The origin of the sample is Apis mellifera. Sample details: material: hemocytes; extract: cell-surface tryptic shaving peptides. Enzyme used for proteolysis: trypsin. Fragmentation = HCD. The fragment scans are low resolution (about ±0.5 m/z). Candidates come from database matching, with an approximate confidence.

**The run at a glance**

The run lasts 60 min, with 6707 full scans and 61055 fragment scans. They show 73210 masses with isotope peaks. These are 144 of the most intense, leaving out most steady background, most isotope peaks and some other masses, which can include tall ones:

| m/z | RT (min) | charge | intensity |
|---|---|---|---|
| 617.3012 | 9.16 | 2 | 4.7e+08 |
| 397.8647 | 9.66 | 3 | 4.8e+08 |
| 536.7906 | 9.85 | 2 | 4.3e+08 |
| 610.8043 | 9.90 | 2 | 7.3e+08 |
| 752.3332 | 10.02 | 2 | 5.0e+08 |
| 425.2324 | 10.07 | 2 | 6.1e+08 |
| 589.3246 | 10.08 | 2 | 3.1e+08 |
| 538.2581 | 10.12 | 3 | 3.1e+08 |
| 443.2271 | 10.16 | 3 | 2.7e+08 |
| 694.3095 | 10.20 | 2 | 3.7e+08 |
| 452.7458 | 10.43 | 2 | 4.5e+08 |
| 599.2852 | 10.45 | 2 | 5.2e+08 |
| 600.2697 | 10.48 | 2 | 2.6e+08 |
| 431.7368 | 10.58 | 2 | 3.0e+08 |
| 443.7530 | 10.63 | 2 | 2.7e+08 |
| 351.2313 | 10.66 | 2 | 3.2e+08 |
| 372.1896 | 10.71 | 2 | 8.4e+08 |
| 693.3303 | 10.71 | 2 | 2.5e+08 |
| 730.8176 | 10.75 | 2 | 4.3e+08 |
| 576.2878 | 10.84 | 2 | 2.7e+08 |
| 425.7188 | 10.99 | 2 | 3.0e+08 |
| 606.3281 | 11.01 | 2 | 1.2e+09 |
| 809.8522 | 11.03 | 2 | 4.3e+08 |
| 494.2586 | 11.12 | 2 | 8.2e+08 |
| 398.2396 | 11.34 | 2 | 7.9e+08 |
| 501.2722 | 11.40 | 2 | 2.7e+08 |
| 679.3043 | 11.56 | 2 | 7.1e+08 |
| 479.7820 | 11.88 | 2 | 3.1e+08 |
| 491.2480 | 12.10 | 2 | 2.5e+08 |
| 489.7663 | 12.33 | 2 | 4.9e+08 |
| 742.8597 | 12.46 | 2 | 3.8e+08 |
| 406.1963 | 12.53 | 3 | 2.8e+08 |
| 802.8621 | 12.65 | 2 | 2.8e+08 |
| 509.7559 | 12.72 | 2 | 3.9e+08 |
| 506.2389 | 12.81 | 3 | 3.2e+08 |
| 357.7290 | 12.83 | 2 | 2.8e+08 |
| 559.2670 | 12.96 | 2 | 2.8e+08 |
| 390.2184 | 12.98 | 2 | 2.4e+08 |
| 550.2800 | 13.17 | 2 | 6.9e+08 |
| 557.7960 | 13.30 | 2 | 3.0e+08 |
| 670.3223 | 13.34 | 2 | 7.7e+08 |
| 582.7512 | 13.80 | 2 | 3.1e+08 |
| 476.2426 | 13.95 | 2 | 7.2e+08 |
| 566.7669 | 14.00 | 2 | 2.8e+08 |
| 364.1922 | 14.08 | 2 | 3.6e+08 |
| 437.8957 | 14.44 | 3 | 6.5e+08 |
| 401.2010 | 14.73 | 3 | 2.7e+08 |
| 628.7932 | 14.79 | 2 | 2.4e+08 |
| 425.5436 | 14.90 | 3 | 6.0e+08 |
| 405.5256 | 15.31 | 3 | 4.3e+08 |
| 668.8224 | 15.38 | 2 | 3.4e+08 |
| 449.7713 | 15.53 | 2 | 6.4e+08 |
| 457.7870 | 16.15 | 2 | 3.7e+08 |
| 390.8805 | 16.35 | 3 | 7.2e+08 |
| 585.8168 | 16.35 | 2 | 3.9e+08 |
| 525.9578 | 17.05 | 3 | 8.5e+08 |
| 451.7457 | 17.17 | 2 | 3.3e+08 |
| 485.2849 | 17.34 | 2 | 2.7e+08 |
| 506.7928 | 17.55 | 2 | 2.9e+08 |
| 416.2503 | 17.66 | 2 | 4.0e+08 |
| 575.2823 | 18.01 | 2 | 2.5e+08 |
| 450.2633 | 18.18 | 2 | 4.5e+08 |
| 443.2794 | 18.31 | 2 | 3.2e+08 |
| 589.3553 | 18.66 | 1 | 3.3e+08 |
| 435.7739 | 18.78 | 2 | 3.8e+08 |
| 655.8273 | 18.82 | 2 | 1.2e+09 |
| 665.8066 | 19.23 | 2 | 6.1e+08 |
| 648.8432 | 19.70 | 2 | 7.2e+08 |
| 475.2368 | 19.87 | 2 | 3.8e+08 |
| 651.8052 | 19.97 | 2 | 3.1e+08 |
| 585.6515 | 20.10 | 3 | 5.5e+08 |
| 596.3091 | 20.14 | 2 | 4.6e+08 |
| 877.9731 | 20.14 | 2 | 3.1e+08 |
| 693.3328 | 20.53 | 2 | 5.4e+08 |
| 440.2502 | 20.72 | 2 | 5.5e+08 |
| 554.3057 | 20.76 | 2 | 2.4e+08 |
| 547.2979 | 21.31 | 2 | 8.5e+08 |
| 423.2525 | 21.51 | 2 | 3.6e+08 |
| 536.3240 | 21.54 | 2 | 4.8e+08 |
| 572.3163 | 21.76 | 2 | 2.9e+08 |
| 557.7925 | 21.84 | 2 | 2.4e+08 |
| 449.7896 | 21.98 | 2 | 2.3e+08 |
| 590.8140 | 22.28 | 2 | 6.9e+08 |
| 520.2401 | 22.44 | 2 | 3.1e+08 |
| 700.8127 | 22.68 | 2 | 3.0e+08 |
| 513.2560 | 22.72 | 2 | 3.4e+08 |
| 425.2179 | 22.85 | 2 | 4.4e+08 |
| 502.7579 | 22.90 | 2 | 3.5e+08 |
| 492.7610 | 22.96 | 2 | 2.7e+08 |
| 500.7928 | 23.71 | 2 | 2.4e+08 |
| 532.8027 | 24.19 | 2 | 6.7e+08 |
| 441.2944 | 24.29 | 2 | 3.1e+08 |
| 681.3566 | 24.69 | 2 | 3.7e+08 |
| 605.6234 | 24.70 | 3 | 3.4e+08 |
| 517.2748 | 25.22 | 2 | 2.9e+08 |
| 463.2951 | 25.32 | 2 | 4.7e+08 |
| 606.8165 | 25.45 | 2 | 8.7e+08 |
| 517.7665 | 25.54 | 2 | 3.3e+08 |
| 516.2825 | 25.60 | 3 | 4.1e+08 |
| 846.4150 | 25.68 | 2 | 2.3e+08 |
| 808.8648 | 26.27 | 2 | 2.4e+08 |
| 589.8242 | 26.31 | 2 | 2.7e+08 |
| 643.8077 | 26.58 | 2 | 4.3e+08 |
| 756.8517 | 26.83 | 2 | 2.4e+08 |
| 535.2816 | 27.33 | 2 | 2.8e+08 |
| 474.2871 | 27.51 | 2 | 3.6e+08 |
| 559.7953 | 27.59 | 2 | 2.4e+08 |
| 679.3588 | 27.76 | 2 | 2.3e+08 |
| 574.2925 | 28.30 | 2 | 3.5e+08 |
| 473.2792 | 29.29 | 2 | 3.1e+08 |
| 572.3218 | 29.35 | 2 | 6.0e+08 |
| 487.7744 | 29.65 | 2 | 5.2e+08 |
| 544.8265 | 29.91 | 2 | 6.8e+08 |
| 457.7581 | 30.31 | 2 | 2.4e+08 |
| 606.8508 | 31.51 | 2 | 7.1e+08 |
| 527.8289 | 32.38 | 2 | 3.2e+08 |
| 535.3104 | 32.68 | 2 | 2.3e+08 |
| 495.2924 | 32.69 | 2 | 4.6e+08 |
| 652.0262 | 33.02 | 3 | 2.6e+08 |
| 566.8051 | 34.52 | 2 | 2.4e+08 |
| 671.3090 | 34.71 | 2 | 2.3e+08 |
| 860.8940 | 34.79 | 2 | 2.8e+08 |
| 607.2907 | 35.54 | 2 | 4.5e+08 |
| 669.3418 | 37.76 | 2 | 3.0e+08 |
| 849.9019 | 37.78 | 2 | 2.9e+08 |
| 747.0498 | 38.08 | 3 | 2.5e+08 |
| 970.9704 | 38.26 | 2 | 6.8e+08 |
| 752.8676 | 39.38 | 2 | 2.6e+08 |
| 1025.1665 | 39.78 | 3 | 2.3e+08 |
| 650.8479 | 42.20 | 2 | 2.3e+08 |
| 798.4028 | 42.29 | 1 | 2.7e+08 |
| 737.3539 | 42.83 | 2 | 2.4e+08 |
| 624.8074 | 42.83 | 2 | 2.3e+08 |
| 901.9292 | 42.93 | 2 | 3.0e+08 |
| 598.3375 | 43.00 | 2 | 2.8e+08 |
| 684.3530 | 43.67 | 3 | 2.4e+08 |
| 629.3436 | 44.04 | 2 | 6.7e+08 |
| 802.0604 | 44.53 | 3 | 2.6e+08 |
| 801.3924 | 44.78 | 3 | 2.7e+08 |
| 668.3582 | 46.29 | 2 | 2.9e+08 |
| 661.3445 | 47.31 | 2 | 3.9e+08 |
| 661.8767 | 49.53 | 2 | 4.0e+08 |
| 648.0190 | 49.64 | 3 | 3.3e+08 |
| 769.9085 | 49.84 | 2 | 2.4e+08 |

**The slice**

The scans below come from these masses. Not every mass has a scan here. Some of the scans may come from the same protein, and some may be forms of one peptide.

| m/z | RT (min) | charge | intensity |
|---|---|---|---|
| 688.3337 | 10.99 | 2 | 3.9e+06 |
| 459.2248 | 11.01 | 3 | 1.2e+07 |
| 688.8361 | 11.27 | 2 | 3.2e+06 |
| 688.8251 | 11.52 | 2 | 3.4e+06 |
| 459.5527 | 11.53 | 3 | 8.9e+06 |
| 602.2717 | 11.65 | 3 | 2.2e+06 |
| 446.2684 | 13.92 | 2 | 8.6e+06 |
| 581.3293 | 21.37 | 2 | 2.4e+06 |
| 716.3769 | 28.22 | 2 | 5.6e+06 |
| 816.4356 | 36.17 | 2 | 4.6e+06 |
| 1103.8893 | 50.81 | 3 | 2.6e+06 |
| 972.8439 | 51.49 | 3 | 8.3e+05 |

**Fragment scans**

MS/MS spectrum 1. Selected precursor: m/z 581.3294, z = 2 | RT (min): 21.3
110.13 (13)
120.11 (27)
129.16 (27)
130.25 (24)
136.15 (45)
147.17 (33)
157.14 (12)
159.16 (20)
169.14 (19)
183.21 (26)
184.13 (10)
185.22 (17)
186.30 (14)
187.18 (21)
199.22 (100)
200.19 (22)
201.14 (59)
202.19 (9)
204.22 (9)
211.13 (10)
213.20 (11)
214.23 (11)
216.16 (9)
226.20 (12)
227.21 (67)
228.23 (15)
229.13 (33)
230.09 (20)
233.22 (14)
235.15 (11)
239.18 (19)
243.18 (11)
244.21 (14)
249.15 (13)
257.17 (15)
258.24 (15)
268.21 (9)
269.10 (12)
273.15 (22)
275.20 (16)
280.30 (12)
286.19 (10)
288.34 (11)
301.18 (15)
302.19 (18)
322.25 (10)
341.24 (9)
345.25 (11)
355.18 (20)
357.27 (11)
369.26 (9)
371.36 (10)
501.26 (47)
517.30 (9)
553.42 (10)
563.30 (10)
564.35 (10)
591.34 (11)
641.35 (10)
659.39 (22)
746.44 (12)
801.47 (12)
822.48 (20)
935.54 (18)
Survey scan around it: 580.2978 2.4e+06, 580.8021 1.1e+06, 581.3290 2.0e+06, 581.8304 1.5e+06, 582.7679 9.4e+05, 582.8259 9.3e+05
Peak assignments: 147.17 -> y1, 275.20 -> y2, 501.26 -> y4, 659.39 -> y6, 822.48 -> y7, 935.54 -> y8, 227.21 -> b2, 129.16 -> y1-H2O, 257.17 -> y2-H2O, 641.35 -> y6-H2O, 322.25 -> b3-H2O, 199.22 -> a2, 136.15 -> immonium Y
Matches:
1) ILLYGTPEQK - confident

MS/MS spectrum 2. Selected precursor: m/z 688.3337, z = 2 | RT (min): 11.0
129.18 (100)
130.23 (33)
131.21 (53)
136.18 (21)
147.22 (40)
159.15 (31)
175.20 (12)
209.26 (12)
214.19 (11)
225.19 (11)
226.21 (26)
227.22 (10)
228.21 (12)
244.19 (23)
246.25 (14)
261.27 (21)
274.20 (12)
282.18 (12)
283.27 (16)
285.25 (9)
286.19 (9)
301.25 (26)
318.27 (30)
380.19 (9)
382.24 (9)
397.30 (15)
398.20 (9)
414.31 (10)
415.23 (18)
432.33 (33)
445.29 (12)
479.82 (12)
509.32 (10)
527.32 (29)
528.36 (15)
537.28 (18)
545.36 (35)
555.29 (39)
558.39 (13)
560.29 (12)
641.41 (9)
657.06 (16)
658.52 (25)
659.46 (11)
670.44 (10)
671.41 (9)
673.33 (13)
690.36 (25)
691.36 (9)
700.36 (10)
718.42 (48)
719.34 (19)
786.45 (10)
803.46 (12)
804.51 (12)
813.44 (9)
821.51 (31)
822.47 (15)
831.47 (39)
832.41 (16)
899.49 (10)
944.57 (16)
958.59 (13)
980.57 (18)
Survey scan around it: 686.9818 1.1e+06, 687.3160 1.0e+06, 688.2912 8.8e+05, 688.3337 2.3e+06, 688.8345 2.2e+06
Peak assignments: 147.22 -> y1, 261.27 -> y2, 318.27 -> y3, 432.33 -> y4, 545.36 -> y5, 658.52 -> y6, 821.51 -> y7, 958.59 -> y8, 479.82 -> y8 2+, 159.15 -> b2, 274.20 -> b3, 555.29 -> b6, 718.42 -> b7, 831.47 -> b8, 944.57 -> b9, 129.18 -> y1-H2O, 244.19 -> y2-NH3, 301.25 -> y3-NH3, 414.31 -> y4-H2O, 537.28 -> b6-H2O, 700.36 -> b7-H2O, 813.44 -> b8-H2O, 131.21 -> a2, 246.25 -> a3, 527.32 -> a6 or y5-H2O, 136.18 -> immonium Y, 659.46 -> y6 isotope, 719.34 -> b7 isotope, 822.47 -> y7 isotope, 832.41 -> b8 isotope
Matches:
1) SADGSHYILNGNK - confident

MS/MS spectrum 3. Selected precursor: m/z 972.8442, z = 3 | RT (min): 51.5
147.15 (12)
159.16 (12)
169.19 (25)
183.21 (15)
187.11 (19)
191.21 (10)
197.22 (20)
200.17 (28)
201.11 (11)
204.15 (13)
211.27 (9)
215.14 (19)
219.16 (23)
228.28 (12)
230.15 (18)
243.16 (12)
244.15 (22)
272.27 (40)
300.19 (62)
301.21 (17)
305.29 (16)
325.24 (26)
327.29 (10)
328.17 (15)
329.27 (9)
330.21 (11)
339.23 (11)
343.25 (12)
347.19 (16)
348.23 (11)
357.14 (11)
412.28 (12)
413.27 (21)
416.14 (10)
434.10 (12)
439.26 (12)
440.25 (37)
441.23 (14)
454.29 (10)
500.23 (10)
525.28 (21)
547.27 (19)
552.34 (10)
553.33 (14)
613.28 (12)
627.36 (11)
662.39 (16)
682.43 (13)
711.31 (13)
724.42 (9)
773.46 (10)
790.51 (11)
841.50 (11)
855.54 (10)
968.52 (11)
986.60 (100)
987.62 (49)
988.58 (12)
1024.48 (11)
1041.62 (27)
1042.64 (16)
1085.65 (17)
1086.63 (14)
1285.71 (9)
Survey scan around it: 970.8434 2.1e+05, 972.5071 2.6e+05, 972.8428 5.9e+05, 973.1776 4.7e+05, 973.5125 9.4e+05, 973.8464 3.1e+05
Peak assignments: 147.15 -> y1, 204.15 -> y2, 305.29 -> y3, 547.27 -> y5, 662.39 -> y6, 790.51 -> y7, 986.60 -> y9, 1085.65 -> y10, 300.19 -> b2, 413.27 -> b3, 841.50 -> b8, 1041.62 -> b10, 1285.71 -> b12, 187.11 -> y2-NH3, 773.46 -> y7-NH3, 968.52 -> y9-H2O, 272.27 -> a2, 159.16 -> immonium W, 987.62 -> y9 isotope, 1042.64 -> b10 isotope, 1086.63 -> y10 isotope
Matches:
1) IWISNGGLAEIMTVFAQVPVQDLETGK - confident

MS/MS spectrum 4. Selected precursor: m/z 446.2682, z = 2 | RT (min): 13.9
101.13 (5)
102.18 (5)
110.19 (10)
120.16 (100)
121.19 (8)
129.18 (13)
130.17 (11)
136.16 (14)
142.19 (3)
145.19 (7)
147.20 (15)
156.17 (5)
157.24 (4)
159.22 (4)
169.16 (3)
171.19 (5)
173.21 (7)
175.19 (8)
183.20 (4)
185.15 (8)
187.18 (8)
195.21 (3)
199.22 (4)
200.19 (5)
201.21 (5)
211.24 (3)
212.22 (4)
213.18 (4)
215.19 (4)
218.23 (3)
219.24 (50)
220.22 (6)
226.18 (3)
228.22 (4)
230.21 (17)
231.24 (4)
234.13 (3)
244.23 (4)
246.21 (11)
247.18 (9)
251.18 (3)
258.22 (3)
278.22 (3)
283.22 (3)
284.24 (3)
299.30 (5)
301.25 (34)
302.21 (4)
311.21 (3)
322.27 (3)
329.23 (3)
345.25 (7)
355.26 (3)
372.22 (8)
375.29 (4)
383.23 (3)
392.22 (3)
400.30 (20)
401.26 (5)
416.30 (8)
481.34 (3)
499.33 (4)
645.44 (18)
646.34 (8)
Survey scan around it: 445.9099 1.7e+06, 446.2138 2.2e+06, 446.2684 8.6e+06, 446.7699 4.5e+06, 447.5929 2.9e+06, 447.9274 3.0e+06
Peak assignments: 147.20 -> y1, 246.21 -> y2, 345.25 -> y3, 416.30 -> y4, 645.44 -> y6, 247.18 -> b2, 129.18 -> y1-H2O, 228.22 -> y2-H2O, 219.24 -> a2
Matches:
1) FVTQAVVK - confident

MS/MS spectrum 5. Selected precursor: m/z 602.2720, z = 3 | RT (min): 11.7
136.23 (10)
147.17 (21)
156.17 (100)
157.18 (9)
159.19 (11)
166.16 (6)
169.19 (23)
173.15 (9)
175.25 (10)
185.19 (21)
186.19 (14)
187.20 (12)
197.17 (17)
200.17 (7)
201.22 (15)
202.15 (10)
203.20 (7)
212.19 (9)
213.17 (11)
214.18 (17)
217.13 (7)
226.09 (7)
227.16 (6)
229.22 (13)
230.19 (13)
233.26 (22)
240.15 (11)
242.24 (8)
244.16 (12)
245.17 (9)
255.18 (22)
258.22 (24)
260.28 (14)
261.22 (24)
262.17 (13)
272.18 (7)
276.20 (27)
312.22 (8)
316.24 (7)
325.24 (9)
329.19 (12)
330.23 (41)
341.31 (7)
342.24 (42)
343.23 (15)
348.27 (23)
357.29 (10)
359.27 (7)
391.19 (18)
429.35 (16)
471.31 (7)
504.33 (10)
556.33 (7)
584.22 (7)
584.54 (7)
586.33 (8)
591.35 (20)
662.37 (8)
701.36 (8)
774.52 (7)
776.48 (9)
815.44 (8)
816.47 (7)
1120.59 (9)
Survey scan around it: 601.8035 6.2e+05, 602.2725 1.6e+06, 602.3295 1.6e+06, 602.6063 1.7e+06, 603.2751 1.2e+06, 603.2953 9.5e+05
Peak assignments: 147.17 -> y1, 276.20 -> y2, 391.19 -> y3, 504.33 -> y4, 591.35 -> y5, 662.37 -> y6, 776.48 -> y7, 1120.59 -> y10, 214.18 -> b2, 329.19 -> b3, 258.22 -> y2-H2O, 197.17 -> b2-NH3, 312.22 -> b3-NH3
Matches:
1) VNDPMKNDDNASIDEK - confident

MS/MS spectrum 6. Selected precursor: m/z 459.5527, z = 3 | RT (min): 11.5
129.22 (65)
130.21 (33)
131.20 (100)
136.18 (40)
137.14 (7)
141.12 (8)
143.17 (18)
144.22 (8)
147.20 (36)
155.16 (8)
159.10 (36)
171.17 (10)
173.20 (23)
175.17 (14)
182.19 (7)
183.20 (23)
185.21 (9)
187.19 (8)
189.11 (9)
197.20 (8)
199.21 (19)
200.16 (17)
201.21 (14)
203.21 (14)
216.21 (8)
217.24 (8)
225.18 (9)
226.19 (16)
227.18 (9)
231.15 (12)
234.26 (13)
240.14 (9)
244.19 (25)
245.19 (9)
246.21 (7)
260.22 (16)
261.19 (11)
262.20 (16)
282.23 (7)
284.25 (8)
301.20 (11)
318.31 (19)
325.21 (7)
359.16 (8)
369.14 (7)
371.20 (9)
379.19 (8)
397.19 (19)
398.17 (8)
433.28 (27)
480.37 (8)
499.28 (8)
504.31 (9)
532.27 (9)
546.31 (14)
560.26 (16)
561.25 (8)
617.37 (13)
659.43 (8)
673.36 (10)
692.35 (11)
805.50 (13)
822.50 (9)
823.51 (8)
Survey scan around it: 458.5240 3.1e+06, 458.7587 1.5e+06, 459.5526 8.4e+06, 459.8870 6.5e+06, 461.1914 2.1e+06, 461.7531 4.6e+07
Relative to scan 2, the neutral mass is about 0.98 Da heavier. Shared peaks include scan 2's b2, y1, y2 and y3.
Peak assignments: 147.20 -> y1, 261.19 -> y2, 318.31 -> y3, 433.28 -> y4, 217.24 -> y4 2+, 546.31 -> y5, 659.43 -> y6, 822.50 -> y7, 480.37 -> y8 2+, 159.10 -> b2, 129.22 -> y1-H2O, 244.19 -> y2-NH3, 301.20 -> y3-NH3, 805.50 -> y7-NH3, 141.12 -> b2-H2O, 131.20 -> a2 or y2 2+, 136.18 -> immonium Y
Matches:
1) SADGSHYILN[+0.9840]GNK - fairly confident

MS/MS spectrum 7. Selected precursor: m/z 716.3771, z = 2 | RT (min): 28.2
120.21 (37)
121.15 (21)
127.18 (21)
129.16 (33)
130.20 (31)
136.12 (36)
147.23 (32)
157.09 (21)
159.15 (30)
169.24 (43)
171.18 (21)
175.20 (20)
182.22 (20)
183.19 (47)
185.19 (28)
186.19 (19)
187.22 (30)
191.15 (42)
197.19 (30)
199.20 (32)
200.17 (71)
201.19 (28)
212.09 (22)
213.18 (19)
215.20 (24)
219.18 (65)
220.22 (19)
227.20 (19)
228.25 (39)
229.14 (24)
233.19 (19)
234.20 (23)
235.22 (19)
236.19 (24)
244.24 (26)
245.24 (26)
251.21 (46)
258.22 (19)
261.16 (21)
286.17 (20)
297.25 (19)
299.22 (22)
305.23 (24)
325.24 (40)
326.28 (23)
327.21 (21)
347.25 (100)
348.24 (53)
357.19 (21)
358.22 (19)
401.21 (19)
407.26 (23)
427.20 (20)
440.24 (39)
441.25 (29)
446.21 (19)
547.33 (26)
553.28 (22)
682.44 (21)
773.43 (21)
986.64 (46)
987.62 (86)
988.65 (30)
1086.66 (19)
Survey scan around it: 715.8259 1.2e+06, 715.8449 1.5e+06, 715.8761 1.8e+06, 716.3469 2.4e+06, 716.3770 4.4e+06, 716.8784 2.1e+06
Relative to scan 3, the neutral mass is about 1484.77 Da lighter. Recurring here: scan 3's y1, y3, y5 and y9.
Peak assignments: 147.23 -> y1, 305.23 -> y3, 547.33 -> y5, 986.64 -> y9, 219.18 -> b2, 347.25 -> b3, 446.21 -> b4, 129.16 -> y1-H2O, 773.43 -> y7-NH3, 191.15 -> a2
Matches:
1) FAQVPVQDLETGK - confident

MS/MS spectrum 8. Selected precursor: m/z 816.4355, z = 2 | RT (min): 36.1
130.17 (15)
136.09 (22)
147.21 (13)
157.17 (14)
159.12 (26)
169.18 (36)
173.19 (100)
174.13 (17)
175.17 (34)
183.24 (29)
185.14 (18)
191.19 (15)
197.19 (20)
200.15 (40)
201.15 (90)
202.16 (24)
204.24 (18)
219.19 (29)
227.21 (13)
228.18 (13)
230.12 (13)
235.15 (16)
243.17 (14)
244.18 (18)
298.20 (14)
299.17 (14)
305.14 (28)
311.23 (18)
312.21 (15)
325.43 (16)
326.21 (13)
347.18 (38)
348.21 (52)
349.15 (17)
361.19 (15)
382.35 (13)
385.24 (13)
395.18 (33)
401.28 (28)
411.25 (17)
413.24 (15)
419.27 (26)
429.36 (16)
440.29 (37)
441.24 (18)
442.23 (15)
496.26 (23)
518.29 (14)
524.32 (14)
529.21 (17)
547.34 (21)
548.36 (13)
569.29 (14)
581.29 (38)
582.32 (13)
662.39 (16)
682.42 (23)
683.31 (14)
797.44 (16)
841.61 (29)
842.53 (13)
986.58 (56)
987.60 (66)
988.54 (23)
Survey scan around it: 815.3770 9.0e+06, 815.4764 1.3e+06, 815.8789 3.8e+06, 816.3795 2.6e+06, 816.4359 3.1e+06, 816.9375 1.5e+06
Relative to scan 7, this peptide measures about 200.12 Da heavier. Shared peaks include that scan's y1, y3 and y9. Shifted by that mass: scan 7's b2 to 419.27 (b4 here).
Peak assignments: 147.21 -> y1, 204.24 -> y2, 305.14 -> y3, 662.39 -> y6, 986.58 -> y9, 201.15 -> b2, 348.21 -> b3, 419.27 -> b4, 401.28 -> b4-H2O, 529.21 -> b5-H2O, 173.19 -> a2, 547.34 -> y5 or b5
Matches:
1) TVFAQVPVQDLETGK - confident

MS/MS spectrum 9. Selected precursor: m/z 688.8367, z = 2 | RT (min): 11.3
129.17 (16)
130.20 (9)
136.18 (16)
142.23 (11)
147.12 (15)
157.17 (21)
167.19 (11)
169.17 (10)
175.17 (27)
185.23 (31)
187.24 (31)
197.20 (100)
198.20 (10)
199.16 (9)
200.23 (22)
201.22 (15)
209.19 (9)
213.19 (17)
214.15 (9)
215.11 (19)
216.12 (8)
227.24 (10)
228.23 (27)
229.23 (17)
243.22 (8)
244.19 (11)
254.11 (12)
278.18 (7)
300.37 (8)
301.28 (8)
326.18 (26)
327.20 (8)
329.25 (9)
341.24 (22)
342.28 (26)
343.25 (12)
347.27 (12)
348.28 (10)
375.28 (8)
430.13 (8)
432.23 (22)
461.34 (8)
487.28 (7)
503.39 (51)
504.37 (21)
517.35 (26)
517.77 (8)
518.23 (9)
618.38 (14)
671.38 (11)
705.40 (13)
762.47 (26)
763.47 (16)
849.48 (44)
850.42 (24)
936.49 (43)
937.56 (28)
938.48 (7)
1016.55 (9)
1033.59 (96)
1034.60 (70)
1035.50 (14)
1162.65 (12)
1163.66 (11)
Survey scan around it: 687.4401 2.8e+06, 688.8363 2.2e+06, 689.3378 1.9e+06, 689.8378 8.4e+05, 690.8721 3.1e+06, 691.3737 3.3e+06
Peak assignments: 175.17 -> y1, 375.28 -> y3, 432.23 -> y4, 503.39 -> y5, 618.38 -> y6, 705.40 -> y7, 762.47 -> y8, 849.48 -> y9, 936.49 -> y10, 1033.59 -> y11, 517.35 -> y11 2+, 1162.65 -> y12, 215.11 -> b2, 157.17 -> y1-H2O, 1016.55 -> y11-NH3, 197.20 -> b2-H2O, 326.18 -> b3-H2O, 187.24 -> a2, 504.37 -> y5 isotope, 763.47 -> y8 isotope, 850.42 -> y9 isotope, 937.56 -> y10 isotope, 1034.60 -> y11 isotope
Matches:
1) LTEPSSGSDAGSIR - confident

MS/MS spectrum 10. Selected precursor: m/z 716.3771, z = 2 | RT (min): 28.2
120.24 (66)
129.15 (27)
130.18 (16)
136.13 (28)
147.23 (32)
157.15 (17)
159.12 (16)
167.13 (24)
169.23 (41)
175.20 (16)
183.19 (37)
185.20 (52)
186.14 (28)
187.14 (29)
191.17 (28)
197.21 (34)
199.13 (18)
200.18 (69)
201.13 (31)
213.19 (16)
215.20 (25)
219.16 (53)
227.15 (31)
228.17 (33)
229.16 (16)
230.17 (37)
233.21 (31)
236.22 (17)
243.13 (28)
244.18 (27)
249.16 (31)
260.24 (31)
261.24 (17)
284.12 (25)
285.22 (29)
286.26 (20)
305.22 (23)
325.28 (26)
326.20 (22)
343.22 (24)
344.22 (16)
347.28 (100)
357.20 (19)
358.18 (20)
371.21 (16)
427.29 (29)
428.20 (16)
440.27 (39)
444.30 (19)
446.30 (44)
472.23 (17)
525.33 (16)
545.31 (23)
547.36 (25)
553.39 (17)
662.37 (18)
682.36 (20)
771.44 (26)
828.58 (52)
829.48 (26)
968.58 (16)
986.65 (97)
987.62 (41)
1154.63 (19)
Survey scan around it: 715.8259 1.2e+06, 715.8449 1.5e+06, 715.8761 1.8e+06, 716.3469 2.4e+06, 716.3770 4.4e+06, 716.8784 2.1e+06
The same precursor as scan 7 and at about the same time. The peaks in common include that scan's b2, b3, b4, y1, y3, y5 and y9.
Peak assignments: 147.23 -> y1, 305.22 -> y3, 547.36 -> y5, 662.37 -> y6, 986.65 -> y9, 219.16 -> b2, 347.28 -> b3, 446.30 -> b4, 129.15 -> y1-H2O, 968.58 -> y9-H2O, 525.33 -> b5-H2O, 191.17 -> a2, 987.62 -> y9 isotope
Matches:
1) FAQVPVQDLETGK - confident

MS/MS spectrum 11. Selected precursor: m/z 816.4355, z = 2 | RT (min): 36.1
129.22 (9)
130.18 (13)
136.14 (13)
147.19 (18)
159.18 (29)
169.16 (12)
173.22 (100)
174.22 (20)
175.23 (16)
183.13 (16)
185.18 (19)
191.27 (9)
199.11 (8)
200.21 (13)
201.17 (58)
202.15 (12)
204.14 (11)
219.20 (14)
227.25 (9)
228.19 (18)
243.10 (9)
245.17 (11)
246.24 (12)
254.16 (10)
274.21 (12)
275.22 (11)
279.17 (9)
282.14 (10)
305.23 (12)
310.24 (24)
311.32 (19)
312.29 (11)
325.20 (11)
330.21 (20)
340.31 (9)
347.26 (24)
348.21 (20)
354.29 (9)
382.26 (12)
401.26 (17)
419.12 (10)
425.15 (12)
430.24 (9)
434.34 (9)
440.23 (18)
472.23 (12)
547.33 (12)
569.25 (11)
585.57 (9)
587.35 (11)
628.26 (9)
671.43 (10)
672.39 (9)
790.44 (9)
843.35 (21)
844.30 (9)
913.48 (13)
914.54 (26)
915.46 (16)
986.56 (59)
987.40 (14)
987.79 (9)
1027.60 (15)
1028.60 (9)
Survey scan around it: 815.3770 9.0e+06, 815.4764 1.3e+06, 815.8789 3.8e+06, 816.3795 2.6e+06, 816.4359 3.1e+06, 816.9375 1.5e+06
The same precursor as scan 8 and at about the same time. The peaks in common include that scan's b2, b4, y1, y2, y3 and y9.
Peak assignments: 147.19 -> y1, 204.14 -> y2, 305.23 -> y3, 434.34 -> y4, 790.44 -> y7, 986.56 -> y9, 201.17 -> b2, 419.12 -> b4, 129.22 -> y1-H2O, 183.13 -> b2-H2O, 330.21 -> b3-H2O, 401.26 -> b4-H2O, 628.26 -> b6-H2O, 173.22 -> a2, 547.33 -> b5 or y5, 987.40 -> y9 isotope
Matches:
1) TVFAQVPVQDLETGK - confident

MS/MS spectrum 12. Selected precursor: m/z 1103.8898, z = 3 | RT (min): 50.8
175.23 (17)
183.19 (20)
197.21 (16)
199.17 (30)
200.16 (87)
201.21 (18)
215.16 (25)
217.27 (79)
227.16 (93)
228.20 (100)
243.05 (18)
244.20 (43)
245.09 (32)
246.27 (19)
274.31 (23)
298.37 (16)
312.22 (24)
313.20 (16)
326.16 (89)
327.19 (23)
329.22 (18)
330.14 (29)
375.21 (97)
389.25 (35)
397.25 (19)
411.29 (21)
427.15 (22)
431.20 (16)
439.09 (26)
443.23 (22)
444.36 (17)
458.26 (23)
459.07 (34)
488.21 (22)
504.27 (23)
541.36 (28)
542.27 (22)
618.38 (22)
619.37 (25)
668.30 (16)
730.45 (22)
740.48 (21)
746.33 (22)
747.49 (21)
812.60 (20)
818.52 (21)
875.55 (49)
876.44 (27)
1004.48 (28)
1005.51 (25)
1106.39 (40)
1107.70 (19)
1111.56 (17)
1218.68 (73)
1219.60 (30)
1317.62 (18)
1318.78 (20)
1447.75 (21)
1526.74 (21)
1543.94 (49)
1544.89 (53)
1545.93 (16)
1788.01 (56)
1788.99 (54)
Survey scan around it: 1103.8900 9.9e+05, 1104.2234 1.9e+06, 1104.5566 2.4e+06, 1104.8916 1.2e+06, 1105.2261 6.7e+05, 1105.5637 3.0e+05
Peak assignments: 175.23 -> y1, 389.25 -> y3, 504.27 -> y4, 618.38 -> y5, 746.33 -> y6, 875.55 -> y7, 1004.48 -> y8, 1218.68 -> y10, 1317.62 -> y11, 1543.94 -> y13, 1788.01 -> y15, 228.20 -> b2, 375.21 -> b3, 488.21 -> b4, 1526.74 -> y13-NH3, 200.16 -> a2, 876.44 -> y7 isotope, 1219.60 -> y10 isotope, 1544.89 -> y13 isotope, 1788.99 -> y15 isotope
Matches:
1) NIFISELETSQIFPFPEVLTEEQNDTLR - confident

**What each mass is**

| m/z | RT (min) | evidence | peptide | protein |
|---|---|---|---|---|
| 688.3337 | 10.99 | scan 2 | SADGSHYILNGNK | Very long-chain specific acyl-CoA dehydrogenase, mitochondrial (A0A7M7GP99) |
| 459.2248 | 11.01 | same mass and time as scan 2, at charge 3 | SADGSHYILNGNK | Very long-chain specific acyl-CoA dehydrogenase, mitochondrial (A0A7M7GP99) |
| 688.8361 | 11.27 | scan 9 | LTEPSSGSDAGSIR | Very long-chain specific acyl-CoA dehydrogenase, mitochondrial (A0A7M7GP99) |
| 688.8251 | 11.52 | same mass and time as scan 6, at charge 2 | SADGSHYILN[+0.9840]GNK | Very long-chain specific acyl-CoA dehydrogenase, mitochondrial (A0A7M7GP99) |
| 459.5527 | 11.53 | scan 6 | SADGSHYILN[+0.9840]GNK | Very long-chain specific acyl-CoA dehydrogenase, mitochondrial (A0A7M7GP99) |
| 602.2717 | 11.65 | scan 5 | VNDPMKNDDNASIDEK | Very long-chain specific acyl-CoA dehydrogenase, mitochondrial (A0A7M7GP99) |
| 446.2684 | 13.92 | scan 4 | FVTQAVVK | Very long-chain specific acyl-CoA dehydrogenase, mitochondrial (A0A7M7GP99) |
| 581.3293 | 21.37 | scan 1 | ILLYGTPEQK | Very long-chain specific acyl-CoA dehydrogenase, mitochondrial (A0A7M7GP99) |
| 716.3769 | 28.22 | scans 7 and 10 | FAQVPVQDLETGK | Very long-chain specific acyl-CoA dehydrogenase, mitochondrial (A0A7M7GP99) |
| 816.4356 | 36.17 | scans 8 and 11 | TVFAQVPVQDLETGK | Very long-chain specific acyl-CoA dehydrogenase, mitochondrial (A0A7M7GP99) |
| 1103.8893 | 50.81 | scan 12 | NIFISELETSQIFPFPEVLTEEQNDTLR | Very long-chain specific acyl-CoA dehydrogenase, mitochondrial (A0A7M7GP99) |
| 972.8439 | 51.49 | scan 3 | IWISNGGLAEIMTVFAQVPVQDLETGK | Very long-chain specific acyl-CoA dehydrogenase, mitochondrial (A0A7M7GP99) |

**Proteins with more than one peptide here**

- Scans 1, 2, 3, 4, 5, 6, 7, 8, 9, 10, 11 and 12: 9 peptides of Very long-chain specific acyl-CoA dehydrogenase, mitochondrial (LOC412025, A0A7M7GP99). These scans cover residues 28-35, 56-83, 96-111, 169-178, 195-208 and 214-253 of its 631 residues.